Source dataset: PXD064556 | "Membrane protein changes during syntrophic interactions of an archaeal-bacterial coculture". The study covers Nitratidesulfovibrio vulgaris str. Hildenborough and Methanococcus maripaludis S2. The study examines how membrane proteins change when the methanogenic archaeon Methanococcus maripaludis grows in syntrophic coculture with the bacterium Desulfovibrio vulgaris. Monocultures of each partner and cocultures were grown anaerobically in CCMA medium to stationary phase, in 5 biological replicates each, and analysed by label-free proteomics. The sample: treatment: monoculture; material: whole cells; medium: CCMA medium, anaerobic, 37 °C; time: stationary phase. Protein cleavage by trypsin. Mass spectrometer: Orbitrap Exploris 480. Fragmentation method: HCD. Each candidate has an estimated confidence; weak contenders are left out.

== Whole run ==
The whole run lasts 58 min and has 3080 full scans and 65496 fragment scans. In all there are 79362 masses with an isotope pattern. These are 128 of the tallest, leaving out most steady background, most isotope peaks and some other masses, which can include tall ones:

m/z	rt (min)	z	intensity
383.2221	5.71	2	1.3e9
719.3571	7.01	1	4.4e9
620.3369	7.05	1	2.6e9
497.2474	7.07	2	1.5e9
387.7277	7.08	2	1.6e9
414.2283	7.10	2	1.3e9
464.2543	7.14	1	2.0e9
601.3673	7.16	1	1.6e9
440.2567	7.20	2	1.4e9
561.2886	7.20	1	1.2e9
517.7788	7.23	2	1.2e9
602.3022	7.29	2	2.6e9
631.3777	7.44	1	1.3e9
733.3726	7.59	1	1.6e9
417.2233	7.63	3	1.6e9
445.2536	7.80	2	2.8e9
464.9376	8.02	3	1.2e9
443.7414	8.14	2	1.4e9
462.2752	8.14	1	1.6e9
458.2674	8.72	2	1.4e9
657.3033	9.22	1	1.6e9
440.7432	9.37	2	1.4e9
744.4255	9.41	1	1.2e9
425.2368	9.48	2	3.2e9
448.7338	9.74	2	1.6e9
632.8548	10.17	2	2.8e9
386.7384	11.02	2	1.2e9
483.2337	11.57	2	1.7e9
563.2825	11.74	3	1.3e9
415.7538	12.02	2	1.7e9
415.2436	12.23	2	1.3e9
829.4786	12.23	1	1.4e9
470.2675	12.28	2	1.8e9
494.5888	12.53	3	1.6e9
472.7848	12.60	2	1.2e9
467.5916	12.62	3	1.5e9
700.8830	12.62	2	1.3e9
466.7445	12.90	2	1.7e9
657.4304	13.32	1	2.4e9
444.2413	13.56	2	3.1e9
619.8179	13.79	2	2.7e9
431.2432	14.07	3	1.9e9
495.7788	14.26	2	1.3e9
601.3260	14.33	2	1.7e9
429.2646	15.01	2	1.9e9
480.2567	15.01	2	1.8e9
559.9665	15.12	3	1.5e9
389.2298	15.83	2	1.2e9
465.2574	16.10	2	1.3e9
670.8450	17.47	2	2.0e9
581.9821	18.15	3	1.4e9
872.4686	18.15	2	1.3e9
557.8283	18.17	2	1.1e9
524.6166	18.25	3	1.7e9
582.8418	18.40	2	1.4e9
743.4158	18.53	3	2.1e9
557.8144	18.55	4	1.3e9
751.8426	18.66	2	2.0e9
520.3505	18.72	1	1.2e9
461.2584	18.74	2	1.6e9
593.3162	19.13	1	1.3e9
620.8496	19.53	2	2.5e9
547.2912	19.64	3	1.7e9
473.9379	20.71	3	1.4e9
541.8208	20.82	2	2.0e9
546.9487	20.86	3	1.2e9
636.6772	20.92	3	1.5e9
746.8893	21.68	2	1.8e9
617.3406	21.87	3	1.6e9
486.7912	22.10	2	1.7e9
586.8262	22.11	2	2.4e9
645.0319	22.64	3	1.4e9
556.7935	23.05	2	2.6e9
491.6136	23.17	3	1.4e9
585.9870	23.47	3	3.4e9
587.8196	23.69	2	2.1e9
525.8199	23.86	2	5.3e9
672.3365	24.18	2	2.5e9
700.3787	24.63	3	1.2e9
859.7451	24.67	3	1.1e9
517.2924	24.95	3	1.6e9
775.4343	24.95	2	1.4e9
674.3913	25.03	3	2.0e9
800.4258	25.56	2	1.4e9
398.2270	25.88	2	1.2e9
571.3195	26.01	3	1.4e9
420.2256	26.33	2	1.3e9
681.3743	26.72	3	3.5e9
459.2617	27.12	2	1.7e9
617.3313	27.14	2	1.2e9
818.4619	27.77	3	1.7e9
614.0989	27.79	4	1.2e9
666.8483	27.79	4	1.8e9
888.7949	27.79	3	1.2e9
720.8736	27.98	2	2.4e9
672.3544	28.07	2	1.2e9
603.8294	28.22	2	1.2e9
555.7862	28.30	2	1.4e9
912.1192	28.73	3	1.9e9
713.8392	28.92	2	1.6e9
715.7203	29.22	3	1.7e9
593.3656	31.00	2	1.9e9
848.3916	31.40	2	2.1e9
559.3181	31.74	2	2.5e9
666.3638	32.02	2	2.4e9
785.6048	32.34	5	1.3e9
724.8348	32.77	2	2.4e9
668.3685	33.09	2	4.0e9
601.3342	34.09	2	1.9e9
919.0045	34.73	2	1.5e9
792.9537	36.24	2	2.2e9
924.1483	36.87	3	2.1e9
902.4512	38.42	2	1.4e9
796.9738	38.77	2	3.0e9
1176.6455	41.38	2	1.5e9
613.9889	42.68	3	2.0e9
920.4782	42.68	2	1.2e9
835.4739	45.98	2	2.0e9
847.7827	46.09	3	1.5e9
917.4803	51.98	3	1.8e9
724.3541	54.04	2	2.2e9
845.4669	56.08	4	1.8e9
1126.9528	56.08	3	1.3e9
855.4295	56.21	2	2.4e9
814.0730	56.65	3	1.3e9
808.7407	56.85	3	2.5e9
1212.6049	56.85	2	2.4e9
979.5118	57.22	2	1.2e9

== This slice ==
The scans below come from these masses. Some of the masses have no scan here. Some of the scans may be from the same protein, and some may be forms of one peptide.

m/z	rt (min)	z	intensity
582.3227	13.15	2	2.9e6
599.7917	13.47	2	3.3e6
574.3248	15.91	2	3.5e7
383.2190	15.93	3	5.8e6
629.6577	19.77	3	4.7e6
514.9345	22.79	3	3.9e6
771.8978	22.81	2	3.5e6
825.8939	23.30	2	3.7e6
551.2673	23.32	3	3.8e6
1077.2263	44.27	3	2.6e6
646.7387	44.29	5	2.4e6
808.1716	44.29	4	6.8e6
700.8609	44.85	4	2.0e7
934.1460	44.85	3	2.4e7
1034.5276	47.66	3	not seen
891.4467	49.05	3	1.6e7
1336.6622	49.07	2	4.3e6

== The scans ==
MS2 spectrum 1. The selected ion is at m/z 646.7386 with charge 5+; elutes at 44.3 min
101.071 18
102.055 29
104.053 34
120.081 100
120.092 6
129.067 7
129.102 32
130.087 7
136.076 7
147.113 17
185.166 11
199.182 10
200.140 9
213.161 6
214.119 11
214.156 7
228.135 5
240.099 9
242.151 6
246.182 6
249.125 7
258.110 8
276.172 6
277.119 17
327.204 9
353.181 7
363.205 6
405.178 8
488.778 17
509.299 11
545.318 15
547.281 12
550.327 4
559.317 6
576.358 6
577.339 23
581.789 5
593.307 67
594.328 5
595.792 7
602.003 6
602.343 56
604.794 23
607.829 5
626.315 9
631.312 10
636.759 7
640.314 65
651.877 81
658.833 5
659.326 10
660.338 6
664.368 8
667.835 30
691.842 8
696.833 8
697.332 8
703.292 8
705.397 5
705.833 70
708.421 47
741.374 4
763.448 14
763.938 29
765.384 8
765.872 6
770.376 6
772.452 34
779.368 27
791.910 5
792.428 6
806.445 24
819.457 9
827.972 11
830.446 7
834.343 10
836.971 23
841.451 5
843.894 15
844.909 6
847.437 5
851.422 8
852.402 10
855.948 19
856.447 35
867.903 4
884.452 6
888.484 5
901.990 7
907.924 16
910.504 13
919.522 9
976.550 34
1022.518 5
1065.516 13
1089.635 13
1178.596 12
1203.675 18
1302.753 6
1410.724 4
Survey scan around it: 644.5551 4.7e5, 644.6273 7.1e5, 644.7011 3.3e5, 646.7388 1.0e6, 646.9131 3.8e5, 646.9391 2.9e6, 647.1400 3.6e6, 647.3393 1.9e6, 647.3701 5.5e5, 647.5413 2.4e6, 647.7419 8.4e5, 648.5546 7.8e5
Likeliest peptide: KFSTISKDDADAMFEQLVNLGLTEKMAVK - firm
Assignments: imm F = 120.081, y12^2 = 651.877, b13^2 = 705.833, b12^2 = 640.314, y11^2 = 602.343, y13^2 = 708.421, y14^2 = 772.452, y9 = 976.550, imm M = 104.053, y1-18 = 129.102, imm E = 102.055, y14-17^2 = 763.938, b14^2 = 779.368, y7 = 806.445, y15^2 = 836.971, b5 = 577.339, b11^2 = 604.794, y11 = 1203.675, imm Q = 101.071, internal-FE = 277.119, y1 = 147.113, y9^2 = 488.778, b16^2 = 907.924, y10^2 = 545.318, b15^2 = 843.894, y14-18^2 = 763.448, y10 = 1089.635, y16^2 = 910.504, b10^2 = 547.281, y15-18^2 = 827.972, internal-VN = 214.119, internal-LV-28 = 185.166, b12-18^2 = 631.312, internal-EQ-18 = 240.099, internal-LVN = 327.204, y8 = 919.522, internal-NL-28 = 200.140, internal-EQ = 258.110, internal-FEQ = 405.178, b6 = 664.368, b13-18^2+i = 697.332, b13-18^2 = 696.833, y16-17^2 = 901.990, y1-17 = 130.087, b11-18^2 = 595.792, internal-FE-28 = 249.125, internal-QL-28 = 214.156, y12 = 1302.753, y5 = 576.358, internal-QL = 242.151, internal-LV = 213.161, y2 = 246.182, b2 = 276.172, b3 = 363.205, internal-NL = 228.135, b9 = 1022.518, y6 = 705.397

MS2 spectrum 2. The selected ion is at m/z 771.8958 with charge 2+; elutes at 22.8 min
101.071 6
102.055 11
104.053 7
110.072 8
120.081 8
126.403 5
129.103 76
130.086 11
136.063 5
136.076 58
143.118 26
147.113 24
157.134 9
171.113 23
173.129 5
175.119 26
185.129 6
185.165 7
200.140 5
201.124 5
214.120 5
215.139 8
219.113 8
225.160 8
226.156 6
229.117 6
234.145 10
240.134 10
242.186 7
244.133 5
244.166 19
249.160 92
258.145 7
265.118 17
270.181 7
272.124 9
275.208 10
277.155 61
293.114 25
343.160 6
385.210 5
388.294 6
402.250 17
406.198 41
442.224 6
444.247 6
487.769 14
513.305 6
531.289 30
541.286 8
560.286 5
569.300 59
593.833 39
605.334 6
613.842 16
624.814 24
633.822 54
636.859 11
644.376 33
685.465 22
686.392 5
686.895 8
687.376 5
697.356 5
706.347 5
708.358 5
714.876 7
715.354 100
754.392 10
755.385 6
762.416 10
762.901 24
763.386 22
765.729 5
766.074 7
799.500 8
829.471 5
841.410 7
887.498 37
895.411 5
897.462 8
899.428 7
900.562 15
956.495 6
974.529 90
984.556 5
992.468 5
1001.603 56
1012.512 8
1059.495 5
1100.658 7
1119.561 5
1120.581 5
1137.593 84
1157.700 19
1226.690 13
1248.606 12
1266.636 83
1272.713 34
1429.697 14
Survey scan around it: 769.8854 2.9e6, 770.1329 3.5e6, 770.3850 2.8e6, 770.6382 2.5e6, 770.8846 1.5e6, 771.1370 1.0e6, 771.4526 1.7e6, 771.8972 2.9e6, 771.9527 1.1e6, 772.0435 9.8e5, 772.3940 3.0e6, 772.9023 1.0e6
Likeliest peptide: IYEYSDKLENIR - firm
Assignments: y11^2 = 715.354, a2 = 249.160, y8 = 974.529, y9 = 1137.593, y10 = 1266.636, b2 = 277.155, y9^2 = 569.300, imm Y = 136.076, y10^2 = 633.822, b3 = 406.198, y7 = 887.498, y5 = 644.376, y4 = 531.289, y1 = 175.119, internal-YE = 293.114, y10-18^2 = 624.814, prec-17^2 = 763.386, internal-YE-28 = 265.118, y3 = 402.250, y11 = 1429.697, y8^2 = 487.769, imm E = 102.055, internal-KL = 242.186, y7^2 = 444.247, y11-18^2 = 706.347

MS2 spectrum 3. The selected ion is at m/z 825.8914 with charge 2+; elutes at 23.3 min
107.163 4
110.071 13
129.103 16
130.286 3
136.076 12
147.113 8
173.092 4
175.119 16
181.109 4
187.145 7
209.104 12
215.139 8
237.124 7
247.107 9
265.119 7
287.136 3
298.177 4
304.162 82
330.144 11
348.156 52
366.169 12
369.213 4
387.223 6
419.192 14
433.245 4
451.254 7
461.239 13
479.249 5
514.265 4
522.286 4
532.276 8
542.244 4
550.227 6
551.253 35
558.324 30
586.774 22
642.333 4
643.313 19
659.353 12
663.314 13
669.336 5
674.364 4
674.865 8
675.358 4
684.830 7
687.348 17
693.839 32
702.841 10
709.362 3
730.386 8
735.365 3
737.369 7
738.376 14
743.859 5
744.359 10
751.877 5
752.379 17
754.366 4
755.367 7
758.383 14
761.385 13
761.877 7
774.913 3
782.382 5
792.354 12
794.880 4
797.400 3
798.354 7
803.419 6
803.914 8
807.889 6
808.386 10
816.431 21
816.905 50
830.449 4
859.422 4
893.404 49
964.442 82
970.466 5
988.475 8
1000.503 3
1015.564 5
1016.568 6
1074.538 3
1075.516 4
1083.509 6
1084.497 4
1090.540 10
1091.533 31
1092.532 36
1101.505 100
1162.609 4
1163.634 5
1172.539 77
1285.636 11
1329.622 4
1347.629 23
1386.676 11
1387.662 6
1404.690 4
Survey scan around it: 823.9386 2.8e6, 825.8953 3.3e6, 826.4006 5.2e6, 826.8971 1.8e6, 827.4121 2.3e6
Likeliest peptide: YTTIAHATEIMDER - good
Assignments: y9 = 1101.505, y2 = 304.162, y8 = 964.442, y10 = 1172.539, b3-18 = 348.156, y7 = 893.404, y9^2 = 551.253, y12^2 = 693.839, b12 = 1347.629, y10^2 = 586.774, y11^2 = 643.313, b6 = 687.348, y1 = 175.119, b7 = 758.383, y3 = 419.192, b4-18 = 461.239, y5 = 663.314, imm H = 110.071, y6 = 792.354, internal-AH = 209.104, imm Y = 136.076, a6 = 659.353, b3 = 366.169, y12 = 1386.676, y11 = 1285.636, y13^2 = 744.359, b2-18 = 247.107, b9 = 988.475, a7 = 730.386, b5-18 = 532.276, internal-TI = 215.139, a2 = 237.124, y12-18^2 = 684.830, internal-TI-28 = 187.145, b2 = 265.119, a4 = 451.254, internal-TTIA = 387.223, y4 = 550.227, b4 = 479.249, b6-18 = 669.336, b9-18 = 970.466, b8 = 859.422, internal-AH-28 = 181.109, b12-18 = 1329.622, y9-18^2 = 542.244, internal-AT = 173.092, y2-17 = 287.136, y13-18^2 = 735.365

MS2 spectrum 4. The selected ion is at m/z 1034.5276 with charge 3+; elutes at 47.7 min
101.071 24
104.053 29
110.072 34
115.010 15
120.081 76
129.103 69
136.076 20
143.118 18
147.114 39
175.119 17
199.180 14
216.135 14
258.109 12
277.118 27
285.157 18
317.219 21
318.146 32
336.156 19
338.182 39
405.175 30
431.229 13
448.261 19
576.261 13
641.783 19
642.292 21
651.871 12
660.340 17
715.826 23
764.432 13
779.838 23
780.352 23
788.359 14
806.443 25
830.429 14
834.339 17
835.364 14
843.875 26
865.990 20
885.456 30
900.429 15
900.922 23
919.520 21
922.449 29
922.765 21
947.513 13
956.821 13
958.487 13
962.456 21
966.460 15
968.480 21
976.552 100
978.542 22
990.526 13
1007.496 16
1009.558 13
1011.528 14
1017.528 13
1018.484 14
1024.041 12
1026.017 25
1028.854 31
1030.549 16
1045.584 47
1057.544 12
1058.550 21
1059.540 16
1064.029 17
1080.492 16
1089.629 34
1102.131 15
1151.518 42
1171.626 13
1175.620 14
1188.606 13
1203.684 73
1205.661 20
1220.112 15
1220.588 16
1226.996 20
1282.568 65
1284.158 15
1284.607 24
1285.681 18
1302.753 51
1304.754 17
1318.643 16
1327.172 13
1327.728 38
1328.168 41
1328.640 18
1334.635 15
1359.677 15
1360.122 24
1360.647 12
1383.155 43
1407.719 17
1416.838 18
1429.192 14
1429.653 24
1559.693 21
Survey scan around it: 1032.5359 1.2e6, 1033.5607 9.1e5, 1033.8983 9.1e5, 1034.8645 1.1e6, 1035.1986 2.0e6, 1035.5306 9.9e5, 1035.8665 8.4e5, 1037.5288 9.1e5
Compared with scan 1, the neutral mass is about 128.10 Da lighter. Shared peaks include that scan's y1, y7, y8, y9, y10, y11, y12 and y12^2. Shifted by that mass, divided by the ion's charge: that scan's b12^2 to 576.261 (b11^2 here), b13^2 to 641.783 (b12^2 here), b15^2 to 779.838 (b14^2 here), b16^2 to 843.875 (b15^2 here), y5 to 448.261 (y4 here).
Likeliest peptide: FSTISKDDADAMFEQLVNLGLTEKMAVK - firm
Assignments: y9 = 976.552, imm F = 120.081, y11 = 1203.684, y1-18 = 129.103, b12 = 1282.568, y12 = 1302.753, b11 = 1151.518, y1 = 147.114, y10 = 1089.629, b3-18 = 318.146, prec-17^3 = 1028.854, internal-FEQ = 405.175, imm M = 104.053, b15^2 = 843.875, y7 = 806.443, imm Q = 101.071, b13 = 1429.653, b14^2 = 779.838, y3 = 317.219, y8 = 919.520, b3 = 336.156, b12^2 = 641.783, y4 = 448.261, internal-NLG = 285.157, b24-18^2 = 1318.643, b10 = 1080.492, b16^2 = 900.429, b15-17^2 = 835.364, y18^2 = 1011.528, b4-18 = 431.229, y24^2 = 1327.172, b11^2 = 576.261, internal-ADA = 258.109, y12^2 = 651.871

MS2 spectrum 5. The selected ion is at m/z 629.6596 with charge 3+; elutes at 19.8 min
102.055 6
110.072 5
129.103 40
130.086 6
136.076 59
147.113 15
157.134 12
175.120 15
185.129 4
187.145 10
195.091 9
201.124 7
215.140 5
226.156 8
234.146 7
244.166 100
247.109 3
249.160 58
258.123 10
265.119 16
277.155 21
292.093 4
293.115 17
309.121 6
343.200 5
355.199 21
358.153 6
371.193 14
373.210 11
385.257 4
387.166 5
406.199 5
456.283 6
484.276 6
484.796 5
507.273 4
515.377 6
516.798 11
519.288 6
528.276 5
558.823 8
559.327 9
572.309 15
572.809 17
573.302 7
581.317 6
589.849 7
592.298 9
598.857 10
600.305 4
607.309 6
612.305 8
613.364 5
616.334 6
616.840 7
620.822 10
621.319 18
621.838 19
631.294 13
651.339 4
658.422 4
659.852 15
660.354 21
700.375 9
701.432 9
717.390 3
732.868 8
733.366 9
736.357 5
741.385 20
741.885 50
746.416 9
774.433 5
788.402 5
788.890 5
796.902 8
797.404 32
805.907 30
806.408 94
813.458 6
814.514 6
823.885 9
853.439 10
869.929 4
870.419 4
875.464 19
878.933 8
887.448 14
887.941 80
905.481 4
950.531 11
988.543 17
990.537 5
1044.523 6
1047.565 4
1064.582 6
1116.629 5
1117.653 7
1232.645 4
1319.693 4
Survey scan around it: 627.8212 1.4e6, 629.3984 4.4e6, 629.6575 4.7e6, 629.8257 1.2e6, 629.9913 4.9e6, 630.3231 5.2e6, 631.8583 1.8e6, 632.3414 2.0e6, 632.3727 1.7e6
Compared with scan 2, the neutral mass is about 344.18 Da heavier. Shared peaks include that scan's b2 and b3. Shifted by that mass, divided by the ion's charge: that scan's y1 to 519.288 (y4 here), y3 to 746.416 (y6 here), y4 to 875.464 (y7 here), y5 to 988.543 (y8 here), y7^2 to 616.334 (y10^2 here).
Likeliest peptide: IYEYSDKLENIRESK - firm
Assignments: imm Y = 136.076, a2 = 249.160, y1-18 = 129.103, y13^2 = 805.907, b2 = 277.155, y11^2+i = 660.354, y12^2 = 741.385, y7 = 875.464, y8 = 988.543, y11^2 = 659.852, y1 = 147.113, y9^2+i = 559.327, y12-17^2+i = 733.366, y6 = 746.416, y9^2 = 558.823, y14-17^2 = 878.933, y12-17^2 = 732.868, y13-18^2 = 796.902, y2 = 234.146, y10^2+i = 616.840, y1-17 = 130.086, y10^2 = 616.334, imm E = 102.055, y4 = 519.288, y9 = 1116.629, b3 = 406.199, y11-17^2 = 651.339

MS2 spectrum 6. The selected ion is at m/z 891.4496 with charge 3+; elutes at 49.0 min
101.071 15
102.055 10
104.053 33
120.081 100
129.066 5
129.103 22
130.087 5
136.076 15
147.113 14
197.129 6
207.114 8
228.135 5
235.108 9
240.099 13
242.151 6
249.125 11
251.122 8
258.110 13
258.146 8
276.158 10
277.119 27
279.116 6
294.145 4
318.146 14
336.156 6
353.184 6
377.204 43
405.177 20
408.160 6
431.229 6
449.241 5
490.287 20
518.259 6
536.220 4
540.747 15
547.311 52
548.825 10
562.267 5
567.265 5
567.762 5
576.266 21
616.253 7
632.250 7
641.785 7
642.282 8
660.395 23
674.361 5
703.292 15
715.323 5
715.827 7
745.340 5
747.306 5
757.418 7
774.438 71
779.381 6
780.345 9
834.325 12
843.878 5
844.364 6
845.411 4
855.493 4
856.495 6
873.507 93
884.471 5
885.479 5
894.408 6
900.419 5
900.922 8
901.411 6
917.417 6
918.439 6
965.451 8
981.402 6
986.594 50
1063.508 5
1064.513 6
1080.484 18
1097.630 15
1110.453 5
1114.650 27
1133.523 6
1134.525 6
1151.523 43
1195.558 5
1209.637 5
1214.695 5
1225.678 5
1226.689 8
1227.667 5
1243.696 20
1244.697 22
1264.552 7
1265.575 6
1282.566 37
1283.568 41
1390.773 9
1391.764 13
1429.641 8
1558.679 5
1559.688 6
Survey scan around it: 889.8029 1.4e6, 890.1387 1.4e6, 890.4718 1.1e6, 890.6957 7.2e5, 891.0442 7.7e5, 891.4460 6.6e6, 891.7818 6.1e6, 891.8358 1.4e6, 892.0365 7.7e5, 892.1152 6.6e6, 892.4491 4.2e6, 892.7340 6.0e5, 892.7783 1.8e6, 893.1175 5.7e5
Compared with scan 4, this peptide measures about 429.23 Da lighter. Recurring here: scan 4's b11, b11^2, b12, b12^2, b13, b15^2, b16^2 and y1. Moved by the same mass: that scan's y7 to 377.204 (y3 here), y8 to 490.287 (y4 here), y9 to 547.311 (y5 here), y10 to 660.395 (y6 here), y11 to 774.438 (y7 here).
Likeliest peptide: FSTISKDDADAMFEQLVNLGLTEK - firm
Assignments: imm F = 120.081, y8 = 873.507, y7 = 774.438, y5 = 547.311, y9 = 986.594, b11 = 1151.523, y3 = 377.204, b12+i = 1283.568, b12 = 1282.566, imm M = 104.053, y10 = 1114.650, internal-FE = 277.119, y6 = 660.395, y11+i = 1244.697, y1-18 = 129.103, b11^2 = 576.266, y11 = 1243.696, internal-FEQ = 405.177, y4 = 490.287, b10 = 1080.484, y10-17 = 1097.630, imm Q = 101.071, b10^2 = 540.747, y1 = 147.113, b3-18 = 318.146, internal-EQ-18 = 240.099, internal-EQ = 258.110, internal-FE-28 = 249.125, imm E = 102.055, y2 = 276.158, y10-18^2 = 548.825, b2 = 235.108, y12 = 1390.773, b16^2+i = 900.922, y2-18 = 258.146, a2 = 207.114, b9 = 965.451, internal-MF-28 = 251.122, b12^2+i = 642.282, b13 = 1429.641, y11-18+i = 1226.689, y7-17 = 757.418, b13^2+i = 715.827, b12-18 = 1264.552, b12^2 = 641.785, b11-18+i = 1134.525, internal-MF = 279.116, b14+i = 1559.688, b4-18 = 431.229, b5-18 = 518.259, internal-QL = 242.151, b11-18 = 1133.523, internal-MFE = 408.160, b3 = 336.156, b13^2 = 715.323, y1-17 = 130.087, b16^2 = 900.419, y11-18 = 1225.678, internal-NL = 228.135, b19^2 = 1063.508, b11-17^2 = 567.762, b15^2 = 843.878, b11-18^2 = 567.265, b14 = 1558.679, b4 = 449.241, internal-MFEQ = 536.220, y8-18 = 855.493

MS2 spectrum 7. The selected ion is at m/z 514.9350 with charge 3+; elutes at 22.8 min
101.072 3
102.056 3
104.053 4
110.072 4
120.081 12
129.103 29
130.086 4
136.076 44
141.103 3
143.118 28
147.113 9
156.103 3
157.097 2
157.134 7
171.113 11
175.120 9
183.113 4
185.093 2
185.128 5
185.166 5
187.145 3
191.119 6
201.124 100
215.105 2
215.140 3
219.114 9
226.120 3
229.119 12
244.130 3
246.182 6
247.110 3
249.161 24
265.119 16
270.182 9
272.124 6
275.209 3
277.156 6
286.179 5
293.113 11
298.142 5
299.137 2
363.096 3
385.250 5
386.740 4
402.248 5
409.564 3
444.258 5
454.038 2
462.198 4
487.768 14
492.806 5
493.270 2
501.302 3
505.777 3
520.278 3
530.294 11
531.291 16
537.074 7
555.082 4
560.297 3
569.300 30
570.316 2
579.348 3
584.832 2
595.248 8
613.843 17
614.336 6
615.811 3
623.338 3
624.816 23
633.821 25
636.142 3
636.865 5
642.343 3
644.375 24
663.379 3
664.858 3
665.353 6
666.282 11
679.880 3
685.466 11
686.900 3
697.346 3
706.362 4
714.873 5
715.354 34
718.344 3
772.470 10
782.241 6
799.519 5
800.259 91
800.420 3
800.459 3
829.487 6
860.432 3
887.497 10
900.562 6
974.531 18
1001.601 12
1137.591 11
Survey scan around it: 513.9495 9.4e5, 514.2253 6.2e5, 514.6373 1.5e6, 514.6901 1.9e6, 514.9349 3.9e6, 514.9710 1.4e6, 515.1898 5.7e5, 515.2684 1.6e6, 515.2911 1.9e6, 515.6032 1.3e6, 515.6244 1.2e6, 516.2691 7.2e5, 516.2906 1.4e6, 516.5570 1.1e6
The same neutral mass as scan 2, at another charge and at about the same time. Recurring here: that scan's y5, y7, y8, y8^2, y9, y9^2, y10^2 and y11^2.
Likeliest peptide: IYEYSDKLENIR - firm
Assignments: imm Y = 136.076, y11^2 = 715.354, y9^2 = 569.300, y10^2 = 633.821, a2 = 249.161, y5 = 644.375, y10-18^2 = 624.816, y8 = 974.531, y4 = 531.291, y8^2 = 487.768, y9 = 1137.591, y6 = 772.470, y7 = 887.497, y1 = 175.120, b2 = 277.156, y3 = 402.248, y6^2 = 386.740, imm E = 102.056, y9-18^2 = 560.297

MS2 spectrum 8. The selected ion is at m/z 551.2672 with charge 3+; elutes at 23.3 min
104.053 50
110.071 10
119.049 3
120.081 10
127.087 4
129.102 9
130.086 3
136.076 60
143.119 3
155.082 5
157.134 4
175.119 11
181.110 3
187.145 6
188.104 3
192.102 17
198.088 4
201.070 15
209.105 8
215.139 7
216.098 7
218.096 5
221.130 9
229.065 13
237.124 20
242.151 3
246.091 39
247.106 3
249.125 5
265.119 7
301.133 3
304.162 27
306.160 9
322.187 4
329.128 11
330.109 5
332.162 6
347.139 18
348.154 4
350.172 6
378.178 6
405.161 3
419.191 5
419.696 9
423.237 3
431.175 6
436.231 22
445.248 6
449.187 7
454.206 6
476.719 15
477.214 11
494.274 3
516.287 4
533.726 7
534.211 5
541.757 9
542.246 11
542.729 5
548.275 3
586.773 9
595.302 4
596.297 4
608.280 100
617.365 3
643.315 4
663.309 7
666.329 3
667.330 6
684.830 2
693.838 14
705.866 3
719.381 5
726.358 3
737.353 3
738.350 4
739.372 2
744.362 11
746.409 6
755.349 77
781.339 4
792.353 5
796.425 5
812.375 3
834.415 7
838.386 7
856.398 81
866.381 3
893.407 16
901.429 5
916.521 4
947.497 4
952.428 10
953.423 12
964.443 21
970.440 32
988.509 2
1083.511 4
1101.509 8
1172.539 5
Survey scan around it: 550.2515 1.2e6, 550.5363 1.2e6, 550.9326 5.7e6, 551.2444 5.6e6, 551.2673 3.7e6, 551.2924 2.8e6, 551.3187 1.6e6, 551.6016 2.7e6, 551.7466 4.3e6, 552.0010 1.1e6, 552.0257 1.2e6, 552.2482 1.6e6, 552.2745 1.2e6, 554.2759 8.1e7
Likeliest peptide: YTTIAHATEIMDER via the M+1 peak - firm
Assignments: imm Y = 136.076, imm M = 104.053, y2 = 304.162, y8 = 964.443, a2 = 237.124, y7 = 893.407, y12^2 = 693.838, y13^2 = 744.362, y1 = 175.119, y9-18^2 = 542.246, imm H = 110.071, y10^2 = 586.773, y9 = 1101.509, y5 = 663.309, b2 = 265.119, y5^2 = 332.162, y10 = 1172.539, y3 = 419.191, y6 = 792.353, y11^2 = 643.315, internal-IAH = 322.187, b3-18 = 348.154, b2-18 = 247.106, internal-TIAH = 423.237, y12-18^2 = 684.830

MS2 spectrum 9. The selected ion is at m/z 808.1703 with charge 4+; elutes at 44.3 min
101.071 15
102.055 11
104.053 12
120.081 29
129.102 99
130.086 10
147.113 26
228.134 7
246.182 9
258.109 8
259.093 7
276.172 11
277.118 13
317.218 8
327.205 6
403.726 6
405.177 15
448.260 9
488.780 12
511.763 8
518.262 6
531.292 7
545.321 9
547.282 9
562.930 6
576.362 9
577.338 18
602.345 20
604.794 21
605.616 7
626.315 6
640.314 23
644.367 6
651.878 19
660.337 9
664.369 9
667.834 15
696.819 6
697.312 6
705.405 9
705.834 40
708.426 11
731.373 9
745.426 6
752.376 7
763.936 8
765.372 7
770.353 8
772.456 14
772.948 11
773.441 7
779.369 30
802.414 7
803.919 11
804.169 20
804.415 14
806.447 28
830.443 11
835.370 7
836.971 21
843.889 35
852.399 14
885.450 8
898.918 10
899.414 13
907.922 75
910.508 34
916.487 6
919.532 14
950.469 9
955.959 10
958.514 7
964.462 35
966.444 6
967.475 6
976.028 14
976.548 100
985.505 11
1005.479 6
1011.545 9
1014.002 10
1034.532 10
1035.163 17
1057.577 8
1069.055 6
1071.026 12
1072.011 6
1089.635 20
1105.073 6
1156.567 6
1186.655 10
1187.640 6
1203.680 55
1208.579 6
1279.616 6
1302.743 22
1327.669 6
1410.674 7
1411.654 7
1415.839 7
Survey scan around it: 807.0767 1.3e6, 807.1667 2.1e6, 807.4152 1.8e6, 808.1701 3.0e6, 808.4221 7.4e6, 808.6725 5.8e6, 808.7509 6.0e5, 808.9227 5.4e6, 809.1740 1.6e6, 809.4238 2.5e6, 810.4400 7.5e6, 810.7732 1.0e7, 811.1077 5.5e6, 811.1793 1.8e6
The same neutral mass as scan 1, in a different charge state and at about the same time. The peaks in common include that scan's y11, y11^2, y12, y12^2, y13^2, y14^2, y15^2 and y16^2.
Likeliest peptide: KFSTISKDDADAMFEQLVNLGLTEKMAVK - firm
Assignments: y9 = 976.548, y1-18 = 129.102, b16^2 = 907.922, y11 = 1203.680, b13^2 = 705.834, b15^2 = 843.889, b17^2 = 964.462, y16^2 = 910.508, b14^2 = 779.369, imm F = 120.081, y7 = 806.447, y1 = 147.113, b12^2 = 640.314, y12 = 1302.743, b11^2 = 604.794, y15^2 = 836.971, y10 = 1089.635, prec-17^4+i = 804.169, y11^2 = 602.345, y12^2 = 651.878, b5 = 577.338, internal-FEQ = 405.177, imm Q = 101.071, prec-17^4+2i = 804.415, y17^2 = 976.028, y14^2 = 772.456, y8 = 919.532, b16-17^2 = 899.414, internal-FE = 277.118, y9^2 = 488.780, b19^2 = 1071.026, imm M = 104.053, prec-17^4 = 803.919, y13^2 = 708.426, y27^3 = 985.505, b2 = 276.172, imm E = 102.055, y28^3 = 1034.532, y1-17 = 130.086, b18^2 = 1014.002, b16-18^2 = 898.918, y11-17 = 1186.655, b17-17^2 = 955.959, b10^2 = 547.282, y10^2 = 545.321, y6 = 705.405, y18^2 = 1011.545, b6 = 664.369, y2 = 246.182, y5 = 576.362, y4 = 448.260, y3 = 317.218, b9^2 = 511.763, y14-17^2 = 763.936, internal-EQ = 258.109, b14-18^2 = 770.353, b24^3 = 885.450, b13 = 1410.674, b16^3 = 605.616, b15-17^2 = 835.370, y13 = 1415.839, internal-NL = 228.134, b15^3 = 562.930, y19^2 = 1069.055, y7^2 = 403.726, b11 = 1208.579, internal-FEQL = 518.262, b13-17^2 = 697.312, internal-LVN = 327.205, b12 = 1279.616, b24^2 = 1327.669

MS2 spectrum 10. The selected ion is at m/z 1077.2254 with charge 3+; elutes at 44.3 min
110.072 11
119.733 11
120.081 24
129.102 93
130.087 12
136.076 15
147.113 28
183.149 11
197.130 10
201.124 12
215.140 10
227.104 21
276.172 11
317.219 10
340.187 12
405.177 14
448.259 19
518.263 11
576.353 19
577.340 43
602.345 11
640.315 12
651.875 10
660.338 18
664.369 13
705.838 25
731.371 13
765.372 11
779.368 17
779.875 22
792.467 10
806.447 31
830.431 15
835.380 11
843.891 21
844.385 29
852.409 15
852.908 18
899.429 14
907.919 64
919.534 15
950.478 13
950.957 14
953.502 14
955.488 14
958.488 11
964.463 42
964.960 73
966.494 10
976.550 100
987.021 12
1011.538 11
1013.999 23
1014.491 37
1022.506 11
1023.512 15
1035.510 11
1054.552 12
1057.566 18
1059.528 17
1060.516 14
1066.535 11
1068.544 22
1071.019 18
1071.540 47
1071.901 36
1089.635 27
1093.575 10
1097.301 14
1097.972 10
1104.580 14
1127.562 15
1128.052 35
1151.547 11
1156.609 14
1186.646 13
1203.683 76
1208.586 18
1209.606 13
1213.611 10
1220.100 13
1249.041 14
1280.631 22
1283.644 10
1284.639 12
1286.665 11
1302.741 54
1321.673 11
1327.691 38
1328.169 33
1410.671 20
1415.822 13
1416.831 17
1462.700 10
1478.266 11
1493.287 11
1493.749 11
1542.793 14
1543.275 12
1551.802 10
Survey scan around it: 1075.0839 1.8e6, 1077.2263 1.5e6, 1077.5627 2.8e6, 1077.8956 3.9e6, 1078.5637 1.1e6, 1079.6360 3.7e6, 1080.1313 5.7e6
Same neutral mass as scan 1, at another charge and at about the same time. The peaks in common include that scan's y7, y8, y9, y10, y11, y11^2, y12 and y12^2.
Likeliest peptide: KFSTISKDDADAMFEQLVNLGLTEKMAVK - firm
Assignments: y9 = 976.550, y1-18 = 129.102, y11 = 1203.683, b17^2+i = 964.960, b16^2 = 907.919, y12 = 1302.741, prec-17^3 = 1071.540, b5 = 577.340, b17^2 = 964.463, y7 = 806.447, y1 = 147.113, y10 = 1089.635, b13^2 = 705.838, imm F = 120.081, b18^2 = 1013.999, b14^2+i = 779.875, b15^2 = 843.891, b13 = 1410.671, y4 = 448.259, y5 = 576.353, b11 = 1208.586, b19^2 = 1071.019, y13+i = 1416.831, b14^2 = 779.368, b20^2 = 1127.562, y8 = 919.534, internal-FEQ = 405.177, y20^2 = 1104.580, y13 = 1415.822, b6 = 664.369, y11-17 = 1186.646, y1-17 = 130.087, internal-IS = 201.124, b12^2 = 640.315, b2 = 276.172, internal-FEQL = 518.263, y18^2 = 1011.538, y11^2 = 602.345, b15-17^2 = 835.380, y12^2 = 651.875, internal-TI-18 = 197.130, y23^2 = 1283.644, b7 = 792.467, internal-TI = 215.140, y3 = 317.219

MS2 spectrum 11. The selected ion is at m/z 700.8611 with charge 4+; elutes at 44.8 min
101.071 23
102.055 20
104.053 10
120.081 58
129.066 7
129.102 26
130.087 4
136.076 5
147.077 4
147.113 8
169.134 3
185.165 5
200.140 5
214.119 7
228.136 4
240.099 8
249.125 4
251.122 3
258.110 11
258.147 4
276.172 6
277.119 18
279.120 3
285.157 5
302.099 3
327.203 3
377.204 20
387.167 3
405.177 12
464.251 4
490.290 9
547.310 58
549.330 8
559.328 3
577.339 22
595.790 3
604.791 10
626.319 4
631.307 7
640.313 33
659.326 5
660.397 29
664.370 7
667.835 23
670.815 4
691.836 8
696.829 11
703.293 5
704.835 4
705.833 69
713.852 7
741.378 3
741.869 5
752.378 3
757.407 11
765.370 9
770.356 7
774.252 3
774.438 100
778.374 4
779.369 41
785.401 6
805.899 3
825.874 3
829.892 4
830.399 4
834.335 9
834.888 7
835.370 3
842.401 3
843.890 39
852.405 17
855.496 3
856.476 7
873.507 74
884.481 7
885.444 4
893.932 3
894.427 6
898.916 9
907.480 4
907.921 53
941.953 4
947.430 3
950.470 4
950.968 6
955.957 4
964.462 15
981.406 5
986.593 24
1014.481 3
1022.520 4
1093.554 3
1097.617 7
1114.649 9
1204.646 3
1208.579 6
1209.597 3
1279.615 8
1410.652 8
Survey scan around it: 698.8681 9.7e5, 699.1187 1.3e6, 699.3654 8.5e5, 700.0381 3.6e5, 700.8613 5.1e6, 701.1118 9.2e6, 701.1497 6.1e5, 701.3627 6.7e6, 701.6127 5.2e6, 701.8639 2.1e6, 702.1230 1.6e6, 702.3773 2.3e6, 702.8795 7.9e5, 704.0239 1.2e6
Relative to scan 6, the neutral mass is about 128.09 Da heavier. The peaks in common include scan 6's y3, y4, y5, y6, y7, y8, y9 and y10. Moved by the same mass, divided by the ion's charge: scan 6's b3 to 464.251 (b4 here), b4 to 577.339 (b5 here), b9 to 1093.554 (b10 here), b10 to 1208.579 (b11 here), b10^2 to 604.791 (b11^2 here).
Likeliest peptide: KFSTISKDDADAMFEQLVNLGLTEK - firm
Assignments: y7 = 774.438, y8 = 873.507, b13^2 = 705.833, imm F = 120.081, y5 = 547.310, b16^2 = 907.921, b14^2 = 779.369, b15^2 = 843.890, b12^2 = 640.313, y6 = 660.397, y1-18 = 129.102, y9 = 986.593, imm Q = 101.071, b5 = 577.339, imm E = 102.055, y3 = 377.204, internal-FE = 277.119, b17^2 = 964.462, internal-FEQ = 405.177, internal-EQ = 258.110, y7-17 = 757.407, b13-18^2 = 696.829, imm M = 104.053, b11^2 = 604.791, y10 = 1114.649, y4 = 490.290, b16-18^2 = 898.916, b13 = 1410.652, b12 = 1279.615, internal-EQ-18 = 240.099, y1 = 147.113, b14-18^2 = 770.356, b15-18^2 = 834.888, b6 = 664.370, y8-17 = 856.476, internal-VN = 214.119, y10-17 = 1097.617, b12-18^2 = 631.307, b11 = 1208.579, b2 = 276.172, internal-NL-28 = 200.140, internal-NLG = 285.157, internal-FE-28 = 249.125, internal-NL = 228.136, b4 = 464.251, y2-18 = 258.147, b17-17^2 = 955.957, b8 = 907.480, b9 = 1022.520, b24^3 = 885.444, y1-17 = 130.087, b11-18^2 = 595.790, internal-LVN = 327.203, b5-18 = 559.328, b15-17^2 = 835.370, internal-FEQ-18 = 387.167, y8-18 = 855.496, internal-DDA = 302.099, b10 = 1093.554

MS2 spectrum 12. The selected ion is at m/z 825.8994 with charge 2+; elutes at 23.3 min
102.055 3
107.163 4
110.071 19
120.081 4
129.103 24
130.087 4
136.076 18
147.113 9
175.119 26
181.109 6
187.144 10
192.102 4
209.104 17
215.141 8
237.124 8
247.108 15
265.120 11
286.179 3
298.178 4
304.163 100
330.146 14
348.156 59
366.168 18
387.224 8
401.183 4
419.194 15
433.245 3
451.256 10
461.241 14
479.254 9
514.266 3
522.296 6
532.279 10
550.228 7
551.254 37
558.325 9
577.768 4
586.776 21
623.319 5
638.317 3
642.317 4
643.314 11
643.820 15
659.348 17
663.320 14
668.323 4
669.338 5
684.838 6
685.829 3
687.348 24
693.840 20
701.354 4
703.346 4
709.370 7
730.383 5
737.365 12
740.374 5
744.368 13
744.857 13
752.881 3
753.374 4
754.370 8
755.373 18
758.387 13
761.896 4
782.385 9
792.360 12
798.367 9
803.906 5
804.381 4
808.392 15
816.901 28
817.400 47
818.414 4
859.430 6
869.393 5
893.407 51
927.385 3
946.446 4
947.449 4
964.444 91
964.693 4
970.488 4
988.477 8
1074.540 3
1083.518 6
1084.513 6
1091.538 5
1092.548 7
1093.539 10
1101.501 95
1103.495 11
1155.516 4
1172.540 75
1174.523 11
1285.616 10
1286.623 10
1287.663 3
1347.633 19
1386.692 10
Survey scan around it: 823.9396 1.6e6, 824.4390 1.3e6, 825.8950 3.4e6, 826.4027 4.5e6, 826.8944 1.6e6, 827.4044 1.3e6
The same precursor as scan 3 and at about the same time. Shared peaks include that scan's y9^2, y10, y10^2, y11, y11^2, y12, y12^2 and y13^2.
Likeliest peptide: YTTIAHATEIMDER - firm
Assignments: y2 = 304.163, y9 = 1101.501, y8 = 964.444, y10 = 1172.540, b3-18 = 348.156, y7 = 893.407, prec-18^2+i = 817.400, y9^2 = 551.254, prec-18^2 = 816.901, y1 = 175.119, b6 = 687.348, y10^2 = 586.776, y12^2 = 693.840, b12 = 1347.633, imm H = 110.071, b3 = 366.168, imm Y = 136.076, internal-AH = 209.104, y11^2+i = 643.820, b2-18 = 247.108, y3 = 419.194, b4-18 = 461.241, y5 = 663.320, b7 = 758.387, y13^2 = 744.368, y6 = 792.360, b2 = 265.120, y11^2 = 643.314, b5-18 = 532.279, y11+i = 1286.623, internal-TI-28 = 187.144, y12 = 1386.692, a4 = 451.256, y11 = 1285.616, b4 = 479.254, a2 = 237.124, internal-TI = 215.141, internal-TTIA = 387.224, b9 = 988.477, y4 = 550.228, y12-18^2 = 684.838, internal-AH-28 = 181.109, b8 = 859.430, b7-18 = 740.374, b6-18 = 669.338, y8-18+i = 947.449, y3-18 = 401.183, y10-17 = 1155.516, y8-18 = 946.446, y10-18^2 = 577.768, imm E = 102.055, internal-TIA = 286.179

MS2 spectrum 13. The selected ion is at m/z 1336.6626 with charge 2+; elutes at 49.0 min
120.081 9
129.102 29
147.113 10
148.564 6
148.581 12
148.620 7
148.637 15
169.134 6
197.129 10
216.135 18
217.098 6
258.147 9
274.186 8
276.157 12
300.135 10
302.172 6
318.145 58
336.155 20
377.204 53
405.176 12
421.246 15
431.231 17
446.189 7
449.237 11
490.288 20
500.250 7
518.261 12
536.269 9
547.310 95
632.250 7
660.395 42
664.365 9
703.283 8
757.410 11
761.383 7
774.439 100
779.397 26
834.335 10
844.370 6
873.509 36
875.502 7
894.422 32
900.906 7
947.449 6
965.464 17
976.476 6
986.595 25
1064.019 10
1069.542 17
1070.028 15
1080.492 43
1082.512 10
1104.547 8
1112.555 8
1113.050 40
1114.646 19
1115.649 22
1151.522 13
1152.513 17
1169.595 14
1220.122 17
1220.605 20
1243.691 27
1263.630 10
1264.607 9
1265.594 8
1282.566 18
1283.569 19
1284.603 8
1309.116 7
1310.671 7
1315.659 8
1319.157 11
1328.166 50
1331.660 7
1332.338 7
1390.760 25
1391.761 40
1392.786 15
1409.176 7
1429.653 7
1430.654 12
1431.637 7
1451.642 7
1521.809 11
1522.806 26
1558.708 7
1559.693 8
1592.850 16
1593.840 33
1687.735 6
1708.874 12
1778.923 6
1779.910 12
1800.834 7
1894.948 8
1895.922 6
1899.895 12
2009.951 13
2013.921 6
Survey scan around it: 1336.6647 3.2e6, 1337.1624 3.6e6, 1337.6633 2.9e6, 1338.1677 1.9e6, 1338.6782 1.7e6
The same neutral mass as scan 6, in a different charge state and at about the same time. Shared peaks include that scan's y5, y6, y7, y8, y9, y10, y11 and y12.
Likeliest peptide: FSTISKDDADAMFEQLVNLGLTEK - firm
Assignments: y7 = 774.439, y5 = 547.310, b3-18 = 318.145, y3 = 377.204, prec-17^2 = 1328.166, b10 = 1080.492, y6 = 660.395, y12+i = 1391.761, y8 = 873.509, b8 = 894.422, y1-18 = 129.102, y11 = 1243.691, b7 = 779.397, y12 = 1390.760, y9 = 986.595, y10+i = 1115.649, y4 = 490.288, b3 = 336.155, y10 = 1114.646, b12+i = 1283.569, b12 = 1282.566, internal-SK = 216.135, b9 = 965.464, b4-18 = 431.231, y14 = 1592.850, a4 = 421.246, b11 = 1151.522, internal-FEQ = 405.176, b5-18 = 518.261, b13+i = 1430.654, y2 = 276.157, y13 = 1521.809, y7-17 = 757.410, b4 = 449.237, y1 = 147.113, b23^2 = 1263.630, imm F = 120.081, b5 = 536.269, y2-18 = 258.147, b6 = 664.365, y20^2 = 1112.555, b7-18 = 761.383, b13 = 1429.653, internal-SKDD = 446.189, b2-18 = 217.098, y17^2 = 947.449, internal-STI = 302.172, y16 = 1778.923

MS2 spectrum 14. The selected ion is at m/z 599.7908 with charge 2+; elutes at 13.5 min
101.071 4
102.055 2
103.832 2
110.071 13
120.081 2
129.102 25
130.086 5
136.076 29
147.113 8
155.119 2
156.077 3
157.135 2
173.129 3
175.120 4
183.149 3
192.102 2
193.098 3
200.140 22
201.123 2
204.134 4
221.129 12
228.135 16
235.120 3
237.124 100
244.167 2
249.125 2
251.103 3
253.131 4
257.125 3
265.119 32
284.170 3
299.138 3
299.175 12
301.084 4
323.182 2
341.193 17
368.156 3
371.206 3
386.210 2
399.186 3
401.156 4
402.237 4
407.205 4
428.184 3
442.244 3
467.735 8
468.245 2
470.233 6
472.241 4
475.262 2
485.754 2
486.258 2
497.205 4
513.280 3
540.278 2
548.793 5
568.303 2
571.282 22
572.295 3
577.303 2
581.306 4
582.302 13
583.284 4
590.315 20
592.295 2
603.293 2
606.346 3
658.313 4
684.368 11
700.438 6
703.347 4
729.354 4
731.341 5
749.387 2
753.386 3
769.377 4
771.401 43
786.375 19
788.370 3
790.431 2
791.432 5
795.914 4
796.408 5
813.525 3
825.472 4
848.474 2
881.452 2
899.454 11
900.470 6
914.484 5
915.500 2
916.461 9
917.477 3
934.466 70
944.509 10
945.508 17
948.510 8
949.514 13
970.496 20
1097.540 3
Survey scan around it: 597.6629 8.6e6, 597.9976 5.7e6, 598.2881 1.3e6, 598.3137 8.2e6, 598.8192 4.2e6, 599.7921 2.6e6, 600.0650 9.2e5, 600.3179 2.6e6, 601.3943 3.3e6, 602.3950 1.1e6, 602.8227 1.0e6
Likeliest peptide: TYYSITEHGK - firm
Assignments: a2 = 237.124, y8 = 934.466, y7 = 771.401, b2 = 265.119, imm Y = 136.076, y1-18 = 129.102, y5 = 571.282, y3 = 341.193, imm H = 110.071, y6 = 684.368, y8-18 = 916.461, y1 = 147.113, y8^2 = 467.735, y4 = 470.233, y1-17 = 130.086, y2 = 204.134, b6 = 729.354, b4-18 = 497.205, y7-18 = 753.386, internal-TEH = 368.156, internal-YS = 251.103, internal-SI-28 = 173.129, y9 = 1097.540, b3 = 428.184, imm E = 102.055, internal-SI = 201.123, y7^2 = 386.210, y3-18 = 323.182
Likely interfering peptide: NIALGASESAHK/2 at m/z 599.32, with b2 = 228.135, y2 = 284.170, y4 = 442.244, y6 = 658.313, y8 = 786.375, y9 = 899.454, y10 = 970.496

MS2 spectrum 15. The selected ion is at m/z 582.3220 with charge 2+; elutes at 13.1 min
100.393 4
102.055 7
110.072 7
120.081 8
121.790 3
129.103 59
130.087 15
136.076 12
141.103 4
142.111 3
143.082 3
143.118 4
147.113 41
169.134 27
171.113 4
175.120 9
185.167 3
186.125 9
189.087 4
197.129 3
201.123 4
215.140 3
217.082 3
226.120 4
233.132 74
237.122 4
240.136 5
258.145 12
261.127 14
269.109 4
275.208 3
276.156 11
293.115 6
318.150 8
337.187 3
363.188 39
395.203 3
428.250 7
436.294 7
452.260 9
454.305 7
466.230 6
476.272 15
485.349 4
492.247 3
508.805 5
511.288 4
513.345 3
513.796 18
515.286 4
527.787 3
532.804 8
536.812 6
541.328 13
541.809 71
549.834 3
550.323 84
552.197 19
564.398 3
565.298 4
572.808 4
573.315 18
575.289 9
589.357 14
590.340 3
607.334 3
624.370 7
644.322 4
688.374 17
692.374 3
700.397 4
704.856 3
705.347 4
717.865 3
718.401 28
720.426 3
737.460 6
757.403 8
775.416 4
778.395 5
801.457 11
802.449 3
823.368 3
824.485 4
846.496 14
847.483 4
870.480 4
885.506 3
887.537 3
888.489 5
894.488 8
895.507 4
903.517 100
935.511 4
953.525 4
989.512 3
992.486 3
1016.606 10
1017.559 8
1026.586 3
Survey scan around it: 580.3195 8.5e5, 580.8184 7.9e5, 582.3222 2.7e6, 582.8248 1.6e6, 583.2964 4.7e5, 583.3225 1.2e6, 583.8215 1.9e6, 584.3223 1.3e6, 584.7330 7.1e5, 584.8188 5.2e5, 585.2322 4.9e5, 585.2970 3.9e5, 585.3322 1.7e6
Likeliest peptide: M[Oxidation]IGKEIISEK - firm
Assignments: y8 = 903.517, prec-64^2 = 550.323, a2 = 233.132, y1-18 = 129.103, y1 = 147.113, y3 = 363.188, y6 = 718.401, prec-18^2 = 573.315, b6 = 688.374, y4 = 476.272, y1-17 = 130.087, y7 = 846.496, b2 = 261.127, y5 = 589.357, y2-18 = 258.145, y2 = 276.156, b7 = 801.457, y9 = 1016.606, y8^2 = 452.260, b5 = 575.289, internal-GK = 186.125, b3 = 318.150, imm E = 102.055, b6-64 = 624.370, internal-IGKE = 428.250, b7-64 = 737.460, b8 = 888.489, y9^2 = 508.805, b5-64 = 511.288, y6-18 = 700.397, b8-18 = 870.480, internal-IG-28 = 143.118, internal-IS = 201.123, internal-IG = 171.113, b8-64 = 824.485, internal-SE-28 = 189.087, b2-64 = 197.129, y8-18 = 885.506, internal-SE = 217.082

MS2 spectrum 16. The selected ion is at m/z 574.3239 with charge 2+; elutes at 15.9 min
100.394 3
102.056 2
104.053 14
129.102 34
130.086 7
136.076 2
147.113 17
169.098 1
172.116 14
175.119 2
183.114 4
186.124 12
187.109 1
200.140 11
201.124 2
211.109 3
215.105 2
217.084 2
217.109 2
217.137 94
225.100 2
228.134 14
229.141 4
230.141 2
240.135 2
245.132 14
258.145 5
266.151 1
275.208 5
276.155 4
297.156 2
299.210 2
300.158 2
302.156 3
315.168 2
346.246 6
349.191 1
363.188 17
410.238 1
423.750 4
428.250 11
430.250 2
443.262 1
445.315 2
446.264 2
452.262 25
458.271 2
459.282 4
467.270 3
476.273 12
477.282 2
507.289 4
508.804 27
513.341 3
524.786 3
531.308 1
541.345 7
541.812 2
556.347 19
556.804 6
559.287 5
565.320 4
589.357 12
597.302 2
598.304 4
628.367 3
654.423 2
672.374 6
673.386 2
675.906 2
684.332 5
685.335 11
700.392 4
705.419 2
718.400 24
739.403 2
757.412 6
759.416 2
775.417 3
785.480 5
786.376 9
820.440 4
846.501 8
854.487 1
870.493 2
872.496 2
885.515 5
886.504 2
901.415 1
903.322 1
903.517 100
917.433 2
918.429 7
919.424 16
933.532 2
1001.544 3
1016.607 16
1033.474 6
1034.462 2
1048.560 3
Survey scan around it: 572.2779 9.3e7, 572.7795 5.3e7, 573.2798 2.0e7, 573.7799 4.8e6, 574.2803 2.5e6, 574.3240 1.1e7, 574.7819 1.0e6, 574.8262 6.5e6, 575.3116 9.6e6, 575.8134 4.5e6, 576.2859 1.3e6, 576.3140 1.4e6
Relative to scan 15, this peptide measures about 16.00 Da lighter. The peaks in common include that scan's y4, y5, y6, y7, y8, y8^2, y9 and y9^2. Shifted by that mass: that scan's b2 to 245.132, b3 to 302.156, b5 to 559.287, b6 to 672.374, b8 to 872.496.
Likeliest peptide: MIGKEIISEK - firm
Assignments: y8 = 903.517, a2 = 217.137, y1-18 = 129.102, y9^2 = 508.804, y8^2 = 452.262, y6 = 718.400, y3 = 363.188, y1 = 147.113, y9 = 1016.607, b2 = 245.132, imm M = 104.053, internal-GK = 186.124, y5 = 589.357, y4 = 476.273, internal-IGKE = 428.250, y7 = 846.501, y1-17 = 130.086, b6 = 672.374, b5 = 559.287, y2-18 = 258.145, y8-18 = 885.515, prec-18^2 = 565.320, y2 = 276.155, y7^2 = 423.750, internal-IS-18 = 183.114, y6-18 = 700.392, b3 = 302.156, b9 = 1001.544, b8 = 872.496, internal-GKE = 315.168, b4 = 430.250, internal-SE = 217.084, imm E = 102.056, internal-IGK = 299.210, internal-GKE-18 = 297.156, internal-IS = 201.124, y8-17 = 886.504, b8-18 = 854.487, y8-18^2 = 443.262

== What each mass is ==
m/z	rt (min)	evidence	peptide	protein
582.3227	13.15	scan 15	M[Oxidation]IGKEIISEK	rpoF
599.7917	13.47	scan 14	TYYSITEHGK	Conserved hypothetical archaeal protein (Q6M008)
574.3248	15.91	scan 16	MIGKEIISEK	rpoF
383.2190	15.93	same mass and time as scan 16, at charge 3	MIGKEIISEK	rpoF
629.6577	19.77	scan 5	IYEYSDKLENIRESK	Conserved hypothetical archaeal protein (Q6M008)
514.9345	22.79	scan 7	IYEYSDKLENIR	Conserved hypothetical archaeal protein (Q6M008)
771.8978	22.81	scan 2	IYEYSDKLENIR	Conserved hypothetical archaeal protein (Q6M008)
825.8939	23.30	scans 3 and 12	YTTIAHATEIMDER	rpoF
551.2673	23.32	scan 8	YTTIAHATEIMDER via the M+1 peak	rpoF
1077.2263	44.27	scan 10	KFSTISKDDADAMFEQLVNLGLTEKMAVK	rpoF
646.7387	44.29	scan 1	KFSTISKDDADAMFEQLVNLGLTEKMAVK	rpoF
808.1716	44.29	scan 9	KFSTISKDDADAMFEQLVNLGLTEKMAVK	rpoF
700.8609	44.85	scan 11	KFSTISKDDADAMFEQLVNLGLTEK	rpoF
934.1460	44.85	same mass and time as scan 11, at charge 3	KFSTISKDDADAMFEQLVNLGLTEK	rpoF
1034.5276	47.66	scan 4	FSTISKDDADAMFEQLVNLGLTEKMAVK	rpoF
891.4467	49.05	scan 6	FSTISKDDADAMFEQLVNLGLTEK	rpoF
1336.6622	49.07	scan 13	FSTISKDDADAMFEQLVNLGLTEK	rpoF

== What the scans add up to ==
- Scans 1, 3, 4, 6, 8, 9, 10, 11, 12, 13, 15 and 16: 6 peptides of DNA-directed RNA polymerase subunit Rpo4 (rpoF, Q6M126). These scans cover residues 1-24 and 43-71 of its 107 residues.
- Scans 2, 5, 7 and 14: 3 peptides of Conserved hypothetical archaeal protein (MMP0465, Q6M008). These scans cover residues 67-76 and 81-95 of its 120 residues.